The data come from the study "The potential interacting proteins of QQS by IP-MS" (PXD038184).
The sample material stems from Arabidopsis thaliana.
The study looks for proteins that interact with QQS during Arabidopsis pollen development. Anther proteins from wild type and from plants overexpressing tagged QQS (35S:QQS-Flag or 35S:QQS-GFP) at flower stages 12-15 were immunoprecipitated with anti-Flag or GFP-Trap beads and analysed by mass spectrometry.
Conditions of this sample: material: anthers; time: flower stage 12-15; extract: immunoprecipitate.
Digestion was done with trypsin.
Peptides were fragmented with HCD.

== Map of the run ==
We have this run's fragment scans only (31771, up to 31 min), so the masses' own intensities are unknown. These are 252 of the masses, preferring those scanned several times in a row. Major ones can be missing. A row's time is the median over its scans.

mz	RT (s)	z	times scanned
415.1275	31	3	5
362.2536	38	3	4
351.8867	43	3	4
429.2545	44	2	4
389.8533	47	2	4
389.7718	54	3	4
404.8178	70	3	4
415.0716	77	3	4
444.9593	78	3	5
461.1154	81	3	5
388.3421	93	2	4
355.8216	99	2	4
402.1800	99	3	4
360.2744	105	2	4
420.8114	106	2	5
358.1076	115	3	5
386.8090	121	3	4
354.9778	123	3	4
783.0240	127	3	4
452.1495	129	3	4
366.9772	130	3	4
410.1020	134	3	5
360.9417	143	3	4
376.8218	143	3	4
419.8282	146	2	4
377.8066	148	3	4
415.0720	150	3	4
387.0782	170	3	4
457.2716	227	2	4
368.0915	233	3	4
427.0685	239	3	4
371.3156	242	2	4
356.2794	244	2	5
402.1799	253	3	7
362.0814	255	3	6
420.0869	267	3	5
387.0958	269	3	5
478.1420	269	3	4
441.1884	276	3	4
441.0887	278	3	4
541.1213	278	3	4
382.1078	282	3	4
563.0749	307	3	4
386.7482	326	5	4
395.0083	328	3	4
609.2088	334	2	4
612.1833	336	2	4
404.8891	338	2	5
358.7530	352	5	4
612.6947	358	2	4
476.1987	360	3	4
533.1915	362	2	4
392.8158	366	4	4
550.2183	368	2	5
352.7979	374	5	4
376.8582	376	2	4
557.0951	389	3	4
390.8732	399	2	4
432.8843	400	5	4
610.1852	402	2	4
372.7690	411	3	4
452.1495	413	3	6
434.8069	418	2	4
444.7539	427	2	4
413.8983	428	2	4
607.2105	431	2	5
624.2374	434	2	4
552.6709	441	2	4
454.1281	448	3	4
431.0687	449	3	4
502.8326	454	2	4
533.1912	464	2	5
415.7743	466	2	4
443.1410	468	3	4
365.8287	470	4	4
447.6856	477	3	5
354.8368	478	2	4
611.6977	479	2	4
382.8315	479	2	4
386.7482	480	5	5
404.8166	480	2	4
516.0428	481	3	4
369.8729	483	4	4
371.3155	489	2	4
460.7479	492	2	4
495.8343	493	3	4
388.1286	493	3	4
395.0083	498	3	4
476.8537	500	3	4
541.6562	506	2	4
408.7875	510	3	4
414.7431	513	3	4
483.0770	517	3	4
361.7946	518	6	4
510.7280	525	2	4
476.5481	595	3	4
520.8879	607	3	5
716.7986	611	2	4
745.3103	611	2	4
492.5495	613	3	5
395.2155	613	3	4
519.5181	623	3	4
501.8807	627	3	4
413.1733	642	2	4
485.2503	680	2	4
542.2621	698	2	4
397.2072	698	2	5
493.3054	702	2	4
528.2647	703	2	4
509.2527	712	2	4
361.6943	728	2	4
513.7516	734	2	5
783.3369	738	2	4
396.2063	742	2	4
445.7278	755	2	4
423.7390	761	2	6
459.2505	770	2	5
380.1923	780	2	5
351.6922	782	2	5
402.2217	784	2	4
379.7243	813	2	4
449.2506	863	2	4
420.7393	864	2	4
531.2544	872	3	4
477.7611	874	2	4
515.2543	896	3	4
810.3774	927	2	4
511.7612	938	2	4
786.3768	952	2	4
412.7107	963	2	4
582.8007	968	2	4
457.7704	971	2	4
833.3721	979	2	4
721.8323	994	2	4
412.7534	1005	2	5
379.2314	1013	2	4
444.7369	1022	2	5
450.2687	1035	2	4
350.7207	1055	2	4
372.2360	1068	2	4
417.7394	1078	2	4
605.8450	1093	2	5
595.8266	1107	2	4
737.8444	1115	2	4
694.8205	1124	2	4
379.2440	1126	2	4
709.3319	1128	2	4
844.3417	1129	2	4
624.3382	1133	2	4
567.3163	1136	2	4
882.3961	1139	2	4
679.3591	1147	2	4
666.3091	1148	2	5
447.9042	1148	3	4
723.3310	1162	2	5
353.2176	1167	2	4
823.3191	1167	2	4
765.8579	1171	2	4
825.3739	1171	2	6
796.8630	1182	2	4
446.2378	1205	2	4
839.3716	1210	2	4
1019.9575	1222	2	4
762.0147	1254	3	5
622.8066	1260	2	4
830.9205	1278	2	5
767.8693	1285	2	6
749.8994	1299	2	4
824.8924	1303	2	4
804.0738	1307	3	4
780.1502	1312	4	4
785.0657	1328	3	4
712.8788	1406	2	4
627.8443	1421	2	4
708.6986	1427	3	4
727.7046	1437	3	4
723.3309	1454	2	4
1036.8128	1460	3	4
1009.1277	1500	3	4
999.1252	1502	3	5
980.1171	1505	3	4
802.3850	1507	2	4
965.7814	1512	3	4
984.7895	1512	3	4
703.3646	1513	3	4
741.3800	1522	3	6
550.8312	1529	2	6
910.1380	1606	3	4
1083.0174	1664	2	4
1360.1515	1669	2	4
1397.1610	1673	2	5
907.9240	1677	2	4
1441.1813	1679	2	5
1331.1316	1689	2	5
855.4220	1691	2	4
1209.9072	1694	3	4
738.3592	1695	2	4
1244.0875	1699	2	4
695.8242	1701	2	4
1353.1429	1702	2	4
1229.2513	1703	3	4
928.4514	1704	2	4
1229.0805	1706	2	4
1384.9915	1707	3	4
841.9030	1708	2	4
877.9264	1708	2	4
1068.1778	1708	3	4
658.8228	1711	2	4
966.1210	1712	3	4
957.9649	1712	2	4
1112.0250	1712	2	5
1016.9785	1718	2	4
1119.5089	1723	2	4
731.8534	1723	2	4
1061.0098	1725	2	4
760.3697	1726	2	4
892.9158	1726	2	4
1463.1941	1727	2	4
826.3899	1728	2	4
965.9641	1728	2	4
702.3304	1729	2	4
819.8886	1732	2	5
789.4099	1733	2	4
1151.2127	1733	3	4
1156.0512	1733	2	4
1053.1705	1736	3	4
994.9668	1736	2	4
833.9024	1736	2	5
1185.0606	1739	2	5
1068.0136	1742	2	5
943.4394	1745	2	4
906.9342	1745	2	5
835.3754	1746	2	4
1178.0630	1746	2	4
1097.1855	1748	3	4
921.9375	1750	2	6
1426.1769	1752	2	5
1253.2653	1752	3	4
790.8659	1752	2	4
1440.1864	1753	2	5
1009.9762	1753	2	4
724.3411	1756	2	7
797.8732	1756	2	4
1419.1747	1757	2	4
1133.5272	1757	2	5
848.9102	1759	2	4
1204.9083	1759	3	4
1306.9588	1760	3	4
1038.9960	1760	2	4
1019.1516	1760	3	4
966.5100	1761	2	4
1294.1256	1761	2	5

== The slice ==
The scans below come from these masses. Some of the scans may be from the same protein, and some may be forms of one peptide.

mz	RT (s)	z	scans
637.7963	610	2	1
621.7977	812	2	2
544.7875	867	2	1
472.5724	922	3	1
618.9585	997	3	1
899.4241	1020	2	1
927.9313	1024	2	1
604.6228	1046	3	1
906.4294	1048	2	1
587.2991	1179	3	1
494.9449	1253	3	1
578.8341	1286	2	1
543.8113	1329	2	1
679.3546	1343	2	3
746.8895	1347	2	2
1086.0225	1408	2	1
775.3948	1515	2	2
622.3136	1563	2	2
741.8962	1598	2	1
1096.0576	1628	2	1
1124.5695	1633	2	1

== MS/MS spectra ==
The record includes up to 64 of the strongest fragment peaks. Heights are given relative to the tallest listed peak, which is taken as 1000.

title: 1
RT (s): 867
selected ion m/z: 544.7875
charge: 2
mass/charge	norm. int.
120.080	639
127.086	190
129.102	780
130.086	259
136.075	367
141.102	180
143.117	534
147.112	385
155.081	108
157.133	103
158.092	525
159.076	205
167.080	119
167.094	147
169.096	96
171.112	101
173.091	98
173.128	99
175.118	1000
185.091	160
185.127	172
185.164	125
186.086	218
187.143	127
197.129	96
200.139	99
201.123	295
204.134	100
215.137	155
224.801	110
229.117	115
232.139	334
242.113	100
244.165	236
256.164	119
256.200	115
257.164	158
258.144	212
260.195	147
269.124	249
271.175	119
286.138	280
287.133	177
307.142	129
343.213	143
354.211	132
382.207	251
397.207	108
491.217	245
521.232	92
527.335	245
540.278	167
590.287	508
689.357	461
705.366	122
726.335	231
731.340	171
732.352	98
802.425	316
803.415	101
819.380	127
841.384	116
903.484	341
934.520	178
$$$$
Fragment ions: 175.12 (y1) | 232.14 (y2) | 491.22 (y5) | 590.29 (y6) | 689.36 (y7) | 903.48 (y9) | 186.09 (b2) | 287.13 (b3) | 269.12 (b3-H2O) | 382.21 (b4-H2O) | 158.09 (a2)
Proposed sequence: [+57.0215]-GATLVVSGDGR, 70%; else another sequence or form, 30%

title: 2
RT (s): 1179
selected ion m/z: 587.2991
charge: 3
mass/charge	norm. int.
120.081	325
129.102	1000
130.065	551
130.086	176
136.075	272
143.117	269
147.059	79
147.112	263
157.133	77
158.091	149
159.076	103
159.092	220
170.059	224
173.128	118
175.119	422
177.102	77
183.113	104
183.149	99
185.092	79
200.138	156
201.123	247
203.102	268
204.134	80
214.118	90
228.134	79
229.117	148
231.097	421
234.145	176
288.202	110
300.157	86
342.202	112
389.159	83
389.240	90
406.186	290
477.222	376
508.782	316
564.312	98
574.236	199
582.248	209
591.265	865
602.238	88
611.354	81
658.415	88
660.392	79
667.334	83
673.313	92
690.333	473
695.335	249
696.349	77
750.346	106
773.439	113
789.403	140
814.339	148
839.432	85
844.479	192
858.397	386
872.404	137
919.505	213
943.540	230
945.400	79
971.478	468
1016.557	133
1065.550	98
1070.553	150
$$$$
Fragment ions: 175.12 (y1) | 406.19 (y3) | 477.22 (y4) | 591.27 (y5) | 690.33 (y6) | 789.40 (y7) | 1065.55 (y9) | 201.12 (b2) | 582.25 (b5) | 695.34 (b6) | 858.40 (b7) | 971.48 (b8) | 1070.55 (b9) | 158.09 (y1-NH3) | 389.16 (y3-NH3) | 574.24 (y5-NH3) | 673.31 (y6-NH3) | 183.11 (b2-H2O) | 173.13 (a2) | 214.12 (internal VN) | 136.08 (imm Y)
Proposed sequence: VTDEHIYLVVNAGC[+71.0371]R, 75%; else another sequence or form, 25%

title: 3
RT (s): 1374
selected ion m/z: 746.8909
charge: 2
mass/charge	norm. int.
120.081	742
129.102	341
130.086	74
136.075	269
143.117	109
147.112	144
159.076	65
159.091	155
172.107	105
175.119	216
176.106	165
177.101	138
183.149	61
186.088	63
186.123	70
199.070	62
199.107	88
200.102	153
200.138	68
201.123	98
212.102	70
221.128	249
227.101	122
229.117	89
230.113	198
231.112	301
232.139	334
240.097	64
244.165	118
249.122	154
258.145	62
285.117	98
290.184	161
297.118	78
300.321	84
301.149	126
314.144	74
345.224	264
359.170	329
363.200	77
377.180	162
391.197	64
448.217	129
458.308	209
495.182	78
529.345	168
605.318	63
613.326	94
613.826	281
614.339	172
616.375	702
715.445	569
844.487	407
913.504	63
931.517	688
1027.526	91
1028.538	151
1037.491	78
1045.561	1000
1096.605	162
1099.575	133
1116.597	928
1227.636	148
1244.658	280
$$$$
Fragment ions: 175.12 (y1) | 232.14 (y2) | 345.22 (y3) | 458.31 (y4) | 529.35 (y5) | 616.38 (y6) | 715.45 (y7) | 844.49 (y8) | 931.52 (y9) | 1045.56 (y10) | 1116.60 (y11) | 1244.66 (y12) | 249.12 (b2) | 377.18 (b3) | 448.22 (b4) | 913.50 (y9-H2O) | 1028.54 (y10-NH3) | 1099.58 (y11-NH3) | 1227.64 (y12-NH3) | 613.83 (y12-H2O²⁺) | 231.11 (b2-H2O) | 359.17 (b3-H2O) | 221.13 (a2) | 159.08 (internal SA) | 172.11 (internal QA-CO) | 186.09 (internal AN) | 200.10 (internal QA) | 201.12 (internal EV-CO) | 212.10 (internal TQ-H2O) | 229.12 (internal EV) | 230.11 (internal TQ) | 258.15 (internal VSA) | 301.15 (internal TQA) | 314.14 (internal QAN) | 120.08 (imm F)
Proposed sequence: FTQANSEVSALLGR, 99%

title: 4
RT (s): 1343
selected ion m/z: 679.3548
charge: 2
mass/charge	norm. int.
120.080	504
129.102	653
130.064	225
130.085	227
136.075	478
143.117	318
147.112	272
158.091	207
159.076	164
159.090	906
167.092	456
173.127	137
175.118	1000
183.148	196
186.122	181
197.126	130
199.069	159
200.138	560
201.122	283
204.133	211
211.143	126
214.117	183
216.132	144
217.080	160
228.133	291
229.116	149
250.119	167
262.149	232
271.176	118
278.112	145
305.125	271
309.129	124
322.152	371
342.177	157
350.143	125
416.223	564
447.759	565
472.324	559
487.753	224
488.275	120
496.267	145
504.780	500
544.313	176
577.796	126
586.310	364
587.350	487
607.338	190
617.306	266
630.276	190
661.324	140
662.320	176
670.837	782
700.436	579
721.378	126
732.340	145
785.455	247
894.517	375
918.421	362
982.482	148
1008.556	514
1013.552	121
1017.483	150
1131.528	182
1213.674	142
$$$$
Fragment ions: 175.12 (y1) | 472.32 (y4) | 587.35 (y5) | 700.44 (y6) | 894.52 (y7) | 447.76 (y7²⁺) | 1008.56 (y8) | 504.78 (y8²⁺) | 586.31 (y9²⁺) | 350.14 (b2) | 158.09 (y1-NH3) | 271.18 (y2-NH3) | 496.27 (y8-NH3²⁺) | 577.80 (y9-NH3²⁺) | 322.15 (a2) | 670.84 (prec-NH3²⁺) | 201.12 (internal ID-CO) | 229.12 (internal ID) | 250.12 (internal YN-CO) | 278.11 (internal YN) | 309.13 (internal NH[+57.0215]) | 136.08 (imm Y) | 159.09 (imm W)
Proposed sequence: WYNH[+57.0215]IDALLR, 90%

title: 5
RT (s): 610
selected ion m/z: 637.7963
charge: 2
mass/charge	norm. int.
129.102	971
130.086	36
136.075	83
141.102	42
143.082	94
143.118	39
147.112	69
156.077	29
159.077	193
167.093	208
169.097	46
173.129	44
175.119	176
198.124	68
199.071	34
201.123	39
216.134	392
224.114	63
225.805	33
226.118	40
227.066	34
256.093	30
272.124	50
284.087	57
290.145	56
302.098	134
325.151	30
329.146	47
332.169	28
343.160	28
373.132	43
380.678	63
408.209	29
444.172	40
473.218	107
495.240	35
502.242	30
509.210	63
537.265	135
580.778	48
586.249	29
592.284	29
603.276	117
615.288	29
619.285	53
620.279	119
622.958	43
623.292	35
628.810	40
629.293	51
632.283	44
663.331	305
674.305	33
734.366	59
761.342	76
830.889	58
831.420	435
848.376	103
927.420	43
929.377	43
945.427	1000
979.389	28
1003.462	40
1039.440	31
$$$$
Fragment ions: 147.11 (y1) | 408.21 (y4) | 495.24 (y5) | 663.33 (y7) | 332.17 (y7²⁺) | 734.37 (y8) | 831.42 (y9) | 1003.46 (y10) | 502.24 (y10²⁺) | 143.08 (b2) | 272.12 (b3) | 444.17 (b4) | 129.10 (y1-H2O) | 130.09 (y1-NH3) | 216.13 (y2-H2O) | 343.16 (internal PASS)
Proposed sequence: AAED[+57.0215]PAPASSSSK, 75%; else another sequence or form, 25%

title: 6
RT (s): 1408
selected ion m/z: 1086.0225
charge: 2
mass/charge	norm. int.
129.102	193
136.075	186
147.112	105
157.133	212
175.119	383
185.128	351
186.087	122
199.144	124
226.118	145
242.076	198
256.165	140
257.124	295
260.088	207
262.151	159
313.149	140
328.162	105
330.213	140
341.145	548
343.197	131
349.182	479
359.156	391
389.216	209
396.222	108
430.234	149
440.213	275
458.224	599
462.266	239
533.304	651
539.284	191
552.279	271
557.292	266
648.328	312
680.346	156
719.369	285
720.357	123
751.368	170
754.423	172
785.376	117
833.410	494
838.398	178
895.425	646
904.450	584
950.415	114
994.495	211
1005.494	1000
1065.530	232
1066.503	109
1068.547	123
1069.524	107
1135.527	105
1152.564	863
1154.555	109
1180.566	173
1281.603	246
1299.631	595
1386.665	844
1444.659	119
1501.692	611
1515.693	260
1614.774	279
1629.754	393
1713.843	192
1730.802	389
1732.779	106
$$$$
Fragment ions: 175.12 (y1) | 262.15 (y2) | 349.18 (y3) | 462.27 (y4) | 533.30 (y5) | 648.33 (y6) | 719.37 (y7) | 833.41 (y8) | 904.45 (y9) | 1005.49 (y10) | 1152.56 (y11) | 1299.63 (y12) | 1386.67 (y13) | 1515.69 (y14) | 1629.75 (y15) | 1730.80 (y16) | 185.13 (b2) | 256.17 (b3) | 785.38 (b8) | 1135.53 (y11-NH3) | 157.13 (a2) | 186.09 (internal GQ) | 257.12 (internal AGQ)
Proposed sequence: ALAGQTNESFFTANADALSSR, 99%

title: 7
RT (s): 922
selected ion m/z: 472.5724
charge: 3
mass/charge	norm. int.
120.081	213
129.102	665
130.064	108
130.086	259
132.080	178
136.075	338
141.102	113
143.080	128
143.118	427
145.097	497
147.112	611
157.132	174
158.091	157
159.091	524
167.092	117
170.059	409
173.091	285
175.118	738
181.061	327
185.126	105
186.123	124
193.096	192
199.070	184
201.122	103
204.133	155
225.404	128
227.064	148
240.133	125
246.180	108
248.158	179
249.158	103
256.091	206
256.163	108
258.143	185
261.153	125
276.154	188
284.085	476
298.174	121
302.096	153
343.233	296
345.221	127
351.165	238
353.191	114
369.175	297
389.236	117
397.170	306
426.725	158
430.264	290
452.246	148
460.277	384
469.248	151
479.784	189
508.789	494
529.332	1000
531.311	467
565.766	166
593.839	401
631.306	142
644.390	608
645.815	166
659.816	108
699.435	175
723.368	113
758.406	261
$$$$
Fragment ions: 147.11 (y1) | 204.13 (y2) | 261.15 (y3) | 469.25 (y5) | 353.19 (y7²⁺) | 426.73 (y8²⁺) | 565.77 (y10²⁺) | 173.09 (b2) | 129.10 (y1-H2O) | 130.09 (y1-NH3) | 186.12 (y2-H2O) | 145.10 (a2) | 120.08 (imm F) | 136.08 (imm Y)
Proposed sequence: TALYDFHVAHGGK, 99%

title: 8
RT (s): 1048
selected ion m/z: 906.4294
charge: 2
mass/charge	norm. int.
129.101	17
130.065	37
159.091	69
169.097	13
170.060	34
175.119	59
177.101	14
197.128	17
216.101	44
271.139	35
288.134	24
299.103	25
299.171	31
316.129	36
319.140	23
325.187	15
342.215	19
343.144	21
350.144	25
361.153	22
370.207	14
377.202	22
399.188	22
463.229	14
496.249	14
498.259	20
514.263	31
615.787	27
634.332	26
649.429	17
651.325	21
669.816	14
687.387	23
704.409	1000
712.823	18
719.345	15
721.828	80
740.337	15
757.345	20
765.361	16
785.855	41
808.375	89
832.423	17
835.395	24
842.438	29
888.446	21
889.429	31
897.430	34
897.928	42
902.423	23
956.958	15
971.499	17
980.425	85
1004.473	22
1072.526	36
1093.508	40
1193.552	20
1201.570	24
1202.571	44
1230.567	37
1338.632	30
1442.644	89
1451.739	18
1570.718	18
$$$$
Fragment ions: 175.12 (y1) | 634.33 (y5) | 808.38 (y6) | 980.43 (y8) | 1093.51 (y9) | 1230.57 (y10) | 615.79 (y10²⁺) | 1442.64 (y12) | 721.83 (y12²⁺) | 757.35 (y13²⁺) | 1570.72 (y14) | 785.86 (y14²⁺) | 835.40 (y15²⁺) | 299.17 (b4) | 370.21 (b5) | 719.35 (b8) | 832.42 (b9) | 1004.47 (b11) | 712.82 (y12-H2O²⁺) | 342.22 (a5) | 897.43 (prec-H2O²⁺) | 325.19 (internal VGAP) | 350.14 (internal PDH) | 463.23 (internal PDHL) | 897.93 (prec-H2O²⁺+i)
Proposed sequence: AAVGAPDHLGDC[+71.0371]PFSQR, 90%

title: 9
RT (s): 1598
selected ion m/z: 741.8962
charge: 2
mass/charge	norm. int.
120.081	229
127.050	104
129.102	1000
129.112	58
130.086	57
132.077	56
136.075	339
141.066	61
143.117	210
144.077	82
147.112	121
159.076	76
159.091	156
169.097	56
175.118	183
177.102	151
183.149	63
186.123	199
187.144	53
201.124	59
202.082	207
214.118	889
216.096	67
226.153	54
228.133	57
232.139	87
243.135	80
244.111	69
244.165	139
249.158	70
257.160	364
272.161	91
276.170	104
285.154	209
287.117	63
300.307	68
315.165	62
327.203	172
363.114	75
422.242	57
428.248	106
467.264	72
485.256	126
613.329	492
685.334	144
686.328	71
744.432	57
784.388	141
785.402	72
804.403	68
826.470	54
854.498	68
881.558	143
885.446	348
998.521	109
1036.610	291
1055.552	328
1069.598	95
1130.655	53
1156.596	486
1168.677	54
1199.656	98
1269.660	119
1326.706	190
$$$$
Fragment ions: 175.12 (y1) | 485.26 (y3) | 685.33 (y5) | 784.39 (y6) | 885.45 (y7) | 998.52 (y8) | 1055.55 (y9) | 1156.60 (y10) | 1269.66 (y11) | 1326.71 (y12) | 214.12 (b2) | 327.20 (b3) | 428.25 (b4) | 467.26 (b5-H2O) | 129.10 (a1) | 186.12 (a2) | 141.07 (internal TG-H2O) | 159.08 (internal TG) | 201.12 (internal TV) | 272.16 (internal GLT) | 120.08 (imm F) | 129.11 (imm R) | 136.08 (imm Y)
Proposed sequence: [+57.0215]-VGLTGLTVAEYFR, 85%; else another sequence or form, 15%

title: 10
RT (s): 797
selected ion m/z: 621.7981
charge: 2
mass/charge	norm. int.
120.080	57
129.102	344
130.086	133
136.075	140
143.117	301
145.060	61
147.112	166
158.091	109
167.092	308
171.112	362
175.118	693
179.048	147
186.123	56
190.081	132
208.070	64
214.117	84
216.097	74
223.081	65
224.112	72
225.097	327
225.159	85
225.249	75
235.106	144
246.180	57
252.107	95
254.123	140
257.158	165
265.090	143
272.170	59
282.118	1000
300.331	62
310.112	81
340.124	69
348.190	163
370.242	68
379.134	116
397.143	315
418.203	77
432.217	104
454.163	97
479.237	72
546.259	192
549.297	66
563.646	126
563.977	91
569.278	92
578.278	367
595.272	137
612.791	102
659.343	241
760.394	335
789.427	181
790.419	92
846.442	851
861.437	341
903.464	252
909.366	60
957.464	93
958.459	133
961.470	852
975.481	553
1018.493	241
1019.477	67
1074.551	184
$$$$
Fragment ions: 175.12 (y1) | 432.22 (y4) | 789.43 (y7) | 846.44 (y8) | 961.47 (y9) | 578.28 (y10²⁺) | 282.12 (b2) | 397.14 (b3) | 454.16 (b4) | 158.09 (y1-NH3) | 569.28 (y10-H2O²⁺) | 379.13 (b3-H2O) | 254.12 (a2) | 612.79 (prec-H2O²⁺) | 310.11 (internal H[+57.0215]D) | 120.08 (imm F)
Proposed sequence: SH[+57.0215]DGPFIAGER, 70%; else another sequence or form, 30%

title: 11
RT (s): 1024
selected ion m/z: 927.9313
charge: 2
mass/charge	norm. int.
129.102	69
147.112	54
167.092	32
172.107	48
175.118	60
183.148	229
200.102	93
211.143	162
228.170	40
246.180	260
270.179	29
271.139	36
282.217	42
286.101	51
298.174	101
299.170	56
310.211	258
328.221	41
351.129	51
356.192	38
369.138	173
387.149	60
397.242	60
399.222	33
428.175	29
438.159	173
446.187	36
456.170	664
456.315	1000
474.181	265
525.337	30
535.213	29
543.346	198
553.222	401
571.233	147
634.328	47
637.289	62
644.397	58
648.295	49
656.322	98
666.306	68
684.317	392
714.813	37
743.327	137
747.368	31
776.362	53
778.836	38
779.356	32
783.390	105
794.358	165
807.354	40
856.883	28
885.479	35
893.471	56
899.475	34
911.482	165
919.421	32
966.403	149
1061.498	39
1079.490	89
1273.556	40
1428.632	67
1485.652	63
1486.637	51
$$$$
Fragment ions: nothing assigned
Proposed sequence: none found

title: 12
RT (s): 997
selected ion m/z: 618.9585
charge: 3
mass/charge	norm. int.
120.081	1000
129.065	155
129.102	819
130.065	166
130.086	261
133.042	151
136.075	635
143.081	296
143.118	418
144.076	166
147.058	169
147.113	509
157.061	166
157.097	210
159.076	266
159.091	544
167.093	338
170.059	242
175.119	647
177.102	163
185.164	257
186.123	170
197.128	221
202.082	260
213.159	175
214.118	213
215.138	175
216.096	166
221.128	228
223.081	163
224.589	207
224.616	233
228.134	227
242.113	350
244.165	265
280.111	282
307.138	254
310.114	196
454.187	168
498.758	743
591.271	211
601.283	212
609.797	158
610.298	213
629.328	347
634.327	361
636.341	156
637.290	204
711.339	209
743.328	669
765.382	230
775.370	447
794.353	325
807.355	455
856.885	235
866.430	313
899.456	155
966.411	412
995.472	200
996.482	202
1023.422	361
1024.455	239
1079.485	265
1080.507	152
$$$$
Fragment ions: 175.12 (y1) | 634.33 (y5) | 794.35 (y6) | 966.41 (y8) | 1079.49 (y9) | 637.29 (y10²⁺) | 743.33 (y12²⁺) | 807.36 (y14²⁺) | 856.89 (y15²⁺) | 143.08 (b2) | 228.13 (internal AVG) | 120.08 (imm F) | 133.04 (imm C(cam))
Proposed sequence: AAVGAPDH[+57.0215]LGDC[+57.0215]PFSQR, 40%; else AAVGAPDHLGD[+57.0215]C[+57.0215]PFSQR, 30%; else another sequence or form, 30%

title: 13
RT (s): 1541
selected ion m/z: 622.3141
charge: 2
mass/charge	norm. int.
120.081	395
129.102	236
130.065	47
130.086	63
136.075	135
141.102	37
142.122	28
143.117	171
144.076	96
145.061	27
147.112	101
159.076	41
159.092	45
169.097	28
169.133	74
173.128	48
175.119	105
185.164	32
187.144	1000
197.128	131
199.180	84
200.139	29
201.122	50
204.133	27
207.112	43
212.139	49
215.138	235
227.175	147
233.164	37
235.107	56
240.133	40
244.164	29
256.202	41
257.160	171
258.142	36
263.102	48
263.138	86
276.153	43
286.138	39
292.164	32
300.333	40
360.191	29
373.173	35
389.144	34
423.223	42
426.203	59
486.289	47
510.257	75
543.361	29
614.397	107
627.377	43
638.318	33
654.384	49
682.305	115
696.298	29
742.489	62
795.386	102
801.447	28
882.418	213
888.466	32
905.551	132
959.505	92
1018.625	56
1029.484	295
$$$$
Fragment ions: 147.11 (y1) | 276.15 (y2) | 423.22 (y3) | 510.26 (y4) | 682.31 (y5) | 795.39 (y6) | 882.42 (y7) | 1029.48 (y8) | 215.14 (b2) | 129.10 (y1-H2O) | 130.09 (y1-NH3) | 258.14 (y2-H2O) | 197.13 (b2-H2O) | 187.14 (a2) | 173.13 (internal SL-CO) | 201.12 (internal SL) | 207.11 (internal FS-CO) | 235.11 (internal FS) | 286.14 (internal LD[+57.0215]) | 373.17 (internal SLD[+57.0215]) | 120.08 (imm F)
Proposed sequence: TLFSLD[+57.0215]SFEK, 90%

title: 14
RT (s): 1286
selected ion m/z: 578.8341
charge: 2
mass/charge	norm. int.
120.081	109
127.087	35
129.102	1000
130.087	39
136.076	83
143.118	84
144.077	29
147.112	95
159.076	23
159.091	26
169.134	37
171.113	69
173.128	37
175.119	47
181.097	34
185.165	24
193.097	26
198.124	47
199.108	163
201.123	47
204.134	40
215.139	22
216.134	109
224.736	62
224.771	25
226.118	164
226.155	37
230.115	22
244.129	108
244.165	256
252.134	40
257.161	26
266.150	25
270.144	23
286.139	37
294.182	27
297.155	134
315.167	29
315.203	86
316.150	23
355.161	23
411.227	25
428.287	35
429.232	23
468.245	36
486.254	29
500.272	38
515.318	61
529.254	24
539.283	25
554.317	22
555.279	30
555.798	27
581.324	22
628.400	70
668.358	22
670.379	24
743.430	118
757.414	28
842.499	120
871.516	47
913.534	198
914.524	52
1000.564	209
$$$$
Fragment ions: 147.11 (y1) | 244.17 (y2) | 315.20 (y3) | 428.29 (y4) | 515.32 (y5) | 628.40 (y6) | 743.43 (y7) | 842.50 (y8) | 913.53 (y9) | 1000.56 (y10) | 244.13 (b2) | 315.17 (b3) | 529.25 (b5) | 130.09 (y1-NH3) | 226.16 (y2-H2O) | 226.12 (b2-H2O) | 297.16 (b3-H2O) | 129.10 (a1) | 216.13 (a2) | 143.12 (internal AV-CO) | 159.08 (internal SA) | 171.11 (internal AV) | 173.13 (internal LS-CO) | 201.12 (internal LS) | 286.14 (internal AVD) | 316.15 (internal DLS) | 429.23 (internal DLSL)
Proposed sequence: [+57.0215]-VSAVDLSLAPK, 85%; else another sequence or form, 15%

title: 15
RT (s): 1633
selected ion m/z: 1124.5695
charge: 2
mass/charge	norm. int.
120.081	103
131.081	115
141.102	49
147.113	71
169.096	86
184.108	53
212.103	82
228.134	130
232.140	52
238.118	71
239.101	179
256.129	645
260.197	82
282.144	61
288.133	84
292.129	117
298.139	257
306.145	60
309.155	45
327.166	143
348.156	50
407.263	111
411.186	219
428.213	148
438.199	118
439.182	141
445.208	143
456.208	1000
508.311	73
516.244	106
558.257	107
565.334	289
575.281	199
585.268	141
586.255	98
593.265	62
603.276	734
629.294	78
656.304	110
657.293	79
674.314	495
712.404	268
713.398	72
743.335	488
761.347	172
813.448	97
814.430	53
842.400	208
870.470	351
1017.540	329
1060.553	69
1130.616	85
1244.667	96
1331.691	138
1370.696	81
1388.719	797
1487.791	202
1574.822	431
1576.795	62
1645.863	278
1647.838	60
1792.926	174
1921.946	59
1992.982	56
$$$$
Fragment ions: 147.11 (y1) | 260.20 (y2) | 407.26 (y3) | 508.31 (y4) | 565.33 (y5) | 712.40 (y6) | 813.45 (y7) | 870.47 (y8) | 1017.54 (y9) | 1130.62 (y10) | 1244.67 (y11) | 1331.69 (y12) | 1388.72 (y13) | 1487.79 (y14) | 1574.82 (y15) | 1645.86 (y16) | 1792.93 (y17) | 256.13 (b2) | 327.17 (b3) | 456.21 (b4) | 603.28 (b5) | 674.31 (b6) | 761.35 (b7) | 1370.70 (y13-H2O) | 814.43 (y16-H2O²⁺) | 238.12 (b2-H2O) | 309.16 (b3-H2O) | 438.20 (b4-H2O) | 585.27 (b5-H2O) | 656.30 (b6-H2O) | 743.34 (b7-H2O) | 842.40 (b8-H2O) | 131.08 (a1) | 228.13 (a2) | 428.21 (a4) | 575.28 (a5) | 141.10 (internal PA-CO) | 169.10 (internal PA) | 288.13 (internal FAS-H2O) | 298.14 (internal PAE) | 306.15 (internal FAS) | 348.16 (internal AEF) | 445.21 (internal PAEF) | 516.24 (internal PAEFA) | 120.08 (imm F)
Proposed sequence: [+57.0215]-TPAEFASVGSNIFGTFGTFLK, 35%; else another sequence or form, 65%

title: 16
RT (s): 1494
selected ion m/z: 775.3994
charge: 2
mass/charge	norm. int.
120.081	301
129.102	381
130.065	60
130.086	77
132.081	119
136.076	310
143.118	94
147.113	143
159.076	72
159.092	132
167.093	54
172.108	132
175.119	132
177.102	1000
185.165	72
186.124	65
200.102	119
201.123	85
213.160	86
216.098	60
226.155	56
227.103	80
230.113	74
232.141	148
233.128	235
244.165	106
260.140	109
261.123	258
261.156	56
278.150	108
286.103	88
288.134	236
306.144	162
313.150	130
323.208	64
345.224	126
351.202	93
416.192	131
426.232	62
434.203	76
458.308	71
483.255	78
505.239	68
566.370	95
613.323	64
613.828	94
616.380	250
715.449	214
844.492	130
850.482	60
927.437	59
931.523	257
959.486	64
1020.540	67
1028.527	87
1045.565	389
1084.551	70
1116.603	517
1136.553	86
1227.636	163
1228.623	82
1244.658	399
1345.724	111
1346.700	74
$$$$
Against scan 3, this peptide measures about 57.02 Da heavier. Shared peaks include scan 3's y4, y6, y7, y8, y9, y10, y11 and y12. Shifted by that mass: scan 3's b2 to 306.14, b3 to 434.20, b4 to 505.24.
Fragment ions: 175.12 (y1) | 232.14 (y2) | 345.22 (y3) | 458.31 (y4) | 616.38 (y6) | 715.45 (y7) | 844.49 (y8) | 931.52 (y9) | 1045.57 (y10) | 1116.60 (y11) | 1244.66 (y12) | 1345.72 (y13) | 306.14 (b2) | 434.20 (b3) | 505.24 (b4) | 1028.53 (y10-NH3) | 1227.64 (y12-NH3) | 613.83 (y12-H2O²⁺) | 288.13 (b2-H2O) | 416.19 (b3-H2O) | 177.10 (a1) | 278.15 (a2) | 159.08 (internal SA) | 172.11 (internal QA-CO) | 200.10 (internal QA) | 230.11 (internal TQ) | 120.08 (imm F)
Proposed sequence: [+57.0215]-FTQANSEVSALLGR, 85%; else another sequence or form, 15%

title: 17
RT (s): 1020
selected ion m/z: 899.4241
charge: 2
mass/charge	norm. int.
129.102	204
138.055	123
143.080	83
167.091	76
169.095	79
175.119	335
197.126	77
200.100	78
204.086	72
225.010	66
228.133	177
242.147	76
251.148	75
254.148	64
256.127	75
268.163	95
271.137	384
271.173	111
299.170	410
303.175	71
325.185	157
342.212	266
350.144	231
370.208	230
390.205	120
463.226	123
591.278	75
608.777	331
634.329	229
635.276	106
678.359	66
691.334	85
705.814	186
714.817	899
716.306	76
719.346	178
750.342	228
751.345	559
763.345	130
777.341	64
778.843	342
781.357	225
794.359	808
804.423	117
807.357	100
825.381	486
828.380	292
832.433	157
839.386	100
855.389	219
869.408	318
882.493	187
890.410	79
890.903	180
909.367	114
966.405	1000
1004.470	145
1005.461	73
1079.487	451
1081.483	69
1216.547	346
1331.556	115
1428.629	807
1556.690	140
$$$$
Against scan 8, the neutral mass is about 14.01 Da lighter. The peaks in common include scan 8's b4, b5, b8, b9, b11, y1 and y5. Shifted by that mass, divided by the ion's charge: that scan's y6 to 794.36, y8 to 966.41, y9 to 1079.49, y10 to 1216.55, y10²⁺ to 608.78.
Fragment ions: 175.12 (y1) | 303.18 (y2) | 390.21 (y3) | 634.33 (y5) | 794.36 (y6) | 966.41 (y8) | 1079.49 (y9) | 1216.55 (y10) | 608.78 (y10²⁺) | 1331.56 (y11) | 1428.63 (y12) | 714.82 (y12²⁺) | 750.34 (y13²⁺) | 1556.69 (y14) | 778.84 (y14²⁺) | 828.38 (y15²⁺) | 143.08 (b2) | 242.15 (b3) | 299.17 (b4) | 370.21 (b5) | 719.35 (b8) | 832.43 (b9) | 1004.47 (b11) | 777.34 (y6-NH3) | 705.81 (y12-H2O²⁺) | 855.39 (y16-NH3²⁺) | 271.17 (a4) | 342.21 (a5) | 890.41 (prec-H2O²⁺) | 890.90 (prec-NH3²⁺) | 169.10 (internal AP) | 228.13 (internal AVG) | 251.15 (internal HL) | 325.19 (internal VGAP) | 350.14 (internal PDH) | 463.23 (internal PDHL) | 635.28 (internal PDHLGD)
Proposed sequence: AAVGAPDHLGDC[+57.0215]PFSQR, 99%

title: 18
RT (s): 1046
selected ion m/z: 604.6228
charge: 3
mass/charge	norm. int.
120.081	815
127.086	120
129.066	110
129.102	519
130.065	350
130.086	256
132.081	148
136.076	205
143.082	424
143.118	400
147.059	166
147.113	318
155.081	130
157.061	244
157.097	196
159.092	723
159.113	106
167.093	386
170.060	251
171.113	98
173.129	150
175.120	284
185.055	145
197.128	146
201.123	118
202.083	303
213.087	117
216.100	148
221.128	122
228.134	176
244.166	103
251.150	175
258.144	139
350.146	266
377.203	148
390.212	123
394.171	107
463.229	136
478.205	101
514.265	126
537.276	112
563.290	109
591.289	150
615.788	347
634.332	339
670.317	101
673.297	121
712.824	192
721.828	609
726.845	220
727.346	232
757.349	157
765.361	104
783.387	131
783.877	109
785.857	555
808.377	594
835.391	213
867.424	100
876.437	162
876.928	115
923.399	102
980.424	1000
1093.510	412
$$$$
Same neutral mass as scan 8, in a different charge state and at about the same time. Shared peaks include scan 8's y6, y8, y9, y10²⁺, y12²⁺, y13²⁺, y14²⁺ and y15²⁺.
Fragment ions: 175.12 (y1) | 390.21 (y3) | 537.28 (y4) | 634.33 (y5) | 808.38 (y6) | 923.40 (y7) | 980.42 (y8) | 1093.51 (y9) | 615.79 (y10²⁺) | 673.30 (y11²⁺) | 721.83 (y12²⁺) | 757.35 (y13²⁺) | 785.86 (y14²⁺) | 835.39 (y15²⁺) | 143.08 (b2) | 712.82 (y12-H2O²⁺) | 129.07 (internal GA) | 129.10 (internal VG-CO) | 143.12 (internal AV-CO) | 157.10 (internal VG) | 171.11 (internal AV) | 213.09 (internal PD) | 228.13 (internal AVG) | 251.15 (internal HL) | 350.15 (internal PDH) | 463.23 (internal PDHL) | 120.08 (imm F)
Proposed sequence: AAVGAPDHLGDC[+71.0371]PFSQR, 90%

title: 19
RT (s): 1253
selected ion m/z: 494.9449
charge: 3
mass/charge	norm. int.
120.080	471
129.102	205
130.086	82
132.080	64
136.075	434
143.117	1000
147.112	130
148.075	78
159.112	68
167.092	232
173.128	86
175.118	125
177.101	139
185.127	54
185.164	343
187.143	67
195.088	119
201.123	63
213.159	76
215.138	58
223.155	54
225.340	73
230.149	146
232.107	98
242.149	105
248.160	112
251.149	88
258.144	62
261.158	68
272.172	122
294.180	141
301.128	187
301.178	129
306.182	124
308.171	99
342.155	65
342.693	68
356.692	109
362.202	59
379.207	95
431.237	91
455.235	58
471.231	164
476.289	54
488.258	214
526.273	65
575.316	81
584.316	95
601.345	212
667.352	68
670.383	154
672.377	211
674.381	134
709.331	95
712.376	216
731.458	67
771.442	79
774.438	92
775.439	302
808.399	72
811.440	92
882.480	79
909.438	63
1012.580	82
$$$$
Fragment ions: 147.11 (y1) | 294.18 (y2) | 431.24 (y3) | 488.26 (y4) | 601.35 (y5) | 301.18 (y5²⁺) | 672.38 (y6) | 771.44 (y7) | 1012.58 (y9) | 575.32 (y10²⁺) | 471.23 (b3) | 584.32 (b4) | 712.38 (b5) | 356.69 (b5²⁺) | 811.44 (b6) | 882.48 (b7) | 129.10 (y1-H2O) | 130.09 (y1-NH3) | 143.12 (a1) | 306.18 (a2) | 167.09 (internal GH-CO) | 185.13 (internal AL) | 195.09 (internal GH) | 223.16 (internal HL-CO) | 242.15 (internal LQ) | 251.15 (internal HL) | 301.13 (internal YH) | 308.17 (internal LGH) | 342.16 (internal GHF) | 379.21 (internal HLQ) | 455.24 (internal LGHF) | 120.08 (imm F) | 136.08 (imm Y)
Proposed sequence: [+57.0215]-LYHLQVALGHFK, 45%; else LYH[+57.0215]LQVALGHFK, 25%; else another sequence or form, 30%

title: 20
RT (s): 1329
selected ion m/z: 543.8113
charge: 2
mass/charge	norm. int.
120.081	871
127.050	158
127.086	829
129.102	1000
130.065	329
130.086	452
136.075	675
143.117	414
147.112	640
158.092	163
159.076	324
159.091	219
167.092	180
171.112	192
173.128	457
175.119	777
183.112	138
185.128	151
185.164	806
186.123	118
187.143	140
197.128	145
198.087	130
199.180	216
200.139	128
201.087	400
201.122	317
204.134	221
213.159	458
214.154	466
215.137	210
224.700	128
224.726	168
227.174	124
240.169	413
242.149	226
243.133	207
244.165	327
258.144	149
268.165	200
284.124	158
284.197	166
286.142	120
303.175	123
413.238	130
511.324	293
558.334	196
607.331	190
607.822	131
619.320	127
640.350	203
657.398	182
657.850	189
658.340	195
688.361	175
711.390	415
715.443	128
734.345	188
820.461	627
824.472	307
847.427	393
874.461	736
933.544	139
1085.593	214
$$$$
Fragment ions: 175.12 (y1) | 688.36 (y5) | 874.46 (y7) | 213.16 (b2) | 158.09 (y1-NH3) | 185.16 (a2)
Proposed sequence: LVSVED[+57.0215]IVR, 15%; else LVSVE[+57.0215]DIVR, 15%; else another sequence or form, 70%

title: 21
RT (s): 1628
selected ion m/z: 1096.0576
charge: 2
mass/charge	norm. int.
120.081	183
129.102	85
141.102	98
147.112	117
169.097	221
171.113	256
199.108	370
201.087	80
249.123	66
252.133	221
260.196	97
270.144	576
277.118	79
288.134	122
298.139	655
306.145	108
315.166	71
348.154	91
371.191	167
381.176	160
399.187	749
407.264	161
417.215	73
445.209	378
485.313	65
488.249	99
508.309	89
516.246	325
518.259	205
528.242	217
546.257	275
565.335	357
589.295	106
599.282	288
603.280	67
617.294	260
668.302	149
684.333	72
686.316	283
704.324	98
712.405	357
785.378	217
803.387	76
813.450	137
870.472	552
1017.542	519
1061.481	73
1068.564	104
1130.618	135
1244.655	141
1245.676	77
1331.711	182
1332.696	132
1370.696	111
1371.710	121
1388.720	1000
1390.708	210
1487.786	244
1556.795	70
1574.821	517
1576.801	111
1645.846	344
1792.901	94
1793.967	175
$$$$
Fragment ions: 147.11 (y1) | 260.20 (y2) | 407.26 (y3) | 508.31 (y4) | 565.34 (y5) | 712.41 (y6) | 813.45 (y7) | 870.47 (y8) | 1017.54 (y9) | 1130.62 (y10) | 1244.66 (y11) | 1331.71 (y12) | 1388.72 (y13) | 1487.79 (y14) | 1574.82 (y15) | 1645.85 (y16) | 1792.90 (y17) | 199.11 (b2) | 270.14 (b3) | 399.19 (b4) | 546.26 (b5) | 617.29 (b6) | 704.32 (b7) | 803.39 (b8) | 1061.48 (b11) | 129.10 (y1-H2O) | 1370.70 (y13-H2O) | 1371.71 (y13-NH3) | 1556.80 (y15-H2O) | 252.13 (b3-H2O) | 381.18 (b4-H2O) | 528.24 (b5-H2O) | 599.28 (b6-H2O) | 686.32 (b7-H2O) | 785.38 (b8-H2O) | 171.11 (a2) | 371.19 (a4) | 518.26 (a5) | 589.30 (a6) | 141.10 (internal PA-CO) | 169.10 (internal PA) | 201.09 (internal AE) | 249.12 (internal TF) | 277.12 (internal EF) | 288.13 (internal FAS-H2O) | 298.14 (internal PAE) | 306.15 (internal FAS) | 315.17 (internal SNI) | 348.15 (internal AEF) | 445.21 (internal PAEF) | 516.25 (internal PAEFA) | 603.28 (internal PAEFAS) | 120.08 (imm F)
Proposed sequence: TPAEFASVGSNIFGTFGTFLK, 99%

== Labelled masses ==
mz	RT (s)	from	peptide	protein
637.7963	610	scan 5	AAED[+57.0215]PAPASSSSK (uncertain)	PSAE1, if the peptide is right
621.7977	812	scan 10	SH[+57.0215]DGPFIAGER (uncertain)	DHAR1, if the peptide is right
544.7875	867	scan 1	[+57.0215]-GATLVVSGDGR (uncertain)	At1g23190 (or a close relative), if the peptide is right
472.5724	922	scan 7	TALYDFHVAHGGK	GDCST
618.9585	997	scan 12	AAVGAPDH[+57.0215]LGDC[+57.0215]PFSQR (only a guess)	DHAR1, if the peptide is right
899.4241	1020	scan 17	AAVGAPDHLGDC[+57.0215]PFSQR	DHAR1
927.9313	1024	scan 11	unassigned	-
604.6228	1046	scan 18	AAVGAPDHLGDC[+71.0371]PFSQR	DHAR1
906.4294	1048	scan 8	AAVGAPDHLGDC[+71.0371]PFSQR	DHAR1
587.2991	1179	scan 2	VTDEHIYLVVNAGC[+71.0371]R (uncertain)	GDCST, if the peptide is right
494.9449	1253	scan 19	[+57.0215]-LYHLQVALGHFK (only a guess)	DHAR1, if the peptide is right
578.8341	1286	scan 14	[+57.0215]-VSAVDLSLAPK	DHAR1
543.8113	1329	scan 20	LVSVED[+57.0215]IVR (only a guess)	At1g23190, if the peptide is right
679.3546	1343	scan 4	WYNH[+57.0215]IDALLR	At1g30230
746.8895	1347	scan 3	FTQANSEVSALLGR	At5g08670 (or a close relative)
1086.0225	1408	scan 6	ALAGQTNESFFTANADALSSR	MS2
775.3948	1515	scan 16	[+57.0215]-FTQANSEVSALLGR	At5g08670 (or a close relative)
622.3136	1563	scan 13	TLFSLD[+57.0215]SFEK	DHAR1
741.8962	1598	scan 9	[+57.0215]-VGLTGLTVAEYFR	At5g08670 (or a close relative)
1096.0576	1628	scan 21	TPAEFASVGSNIFGTFGTFLK	DHAR1
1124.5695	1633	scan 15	[+57.0215]-TPAEFASVGSNIFGTFGTFLK (only a guess)	DHAR1, if the peptide is right

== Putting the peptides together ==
- Scans 3, 9 and 16: 2 peptides of ATP synthase subunit beta-1, mitochondrial (At5g08670, P83483). These scans cover residues 309-321 and 338-351 of its 556 residues. Each could also come from a close relative.
- Scans 8, 13, 14, 17, 18 and 21: 4 peptides of Glutathione S-transferase DHAR1, mitochondrial (DHAR1, Q9FWR4). These scans cover residues 9-25, 91-111, 147-157 and 186-195 of its 213 residues. Scans 10, 12, 15 and 19 may belong here too.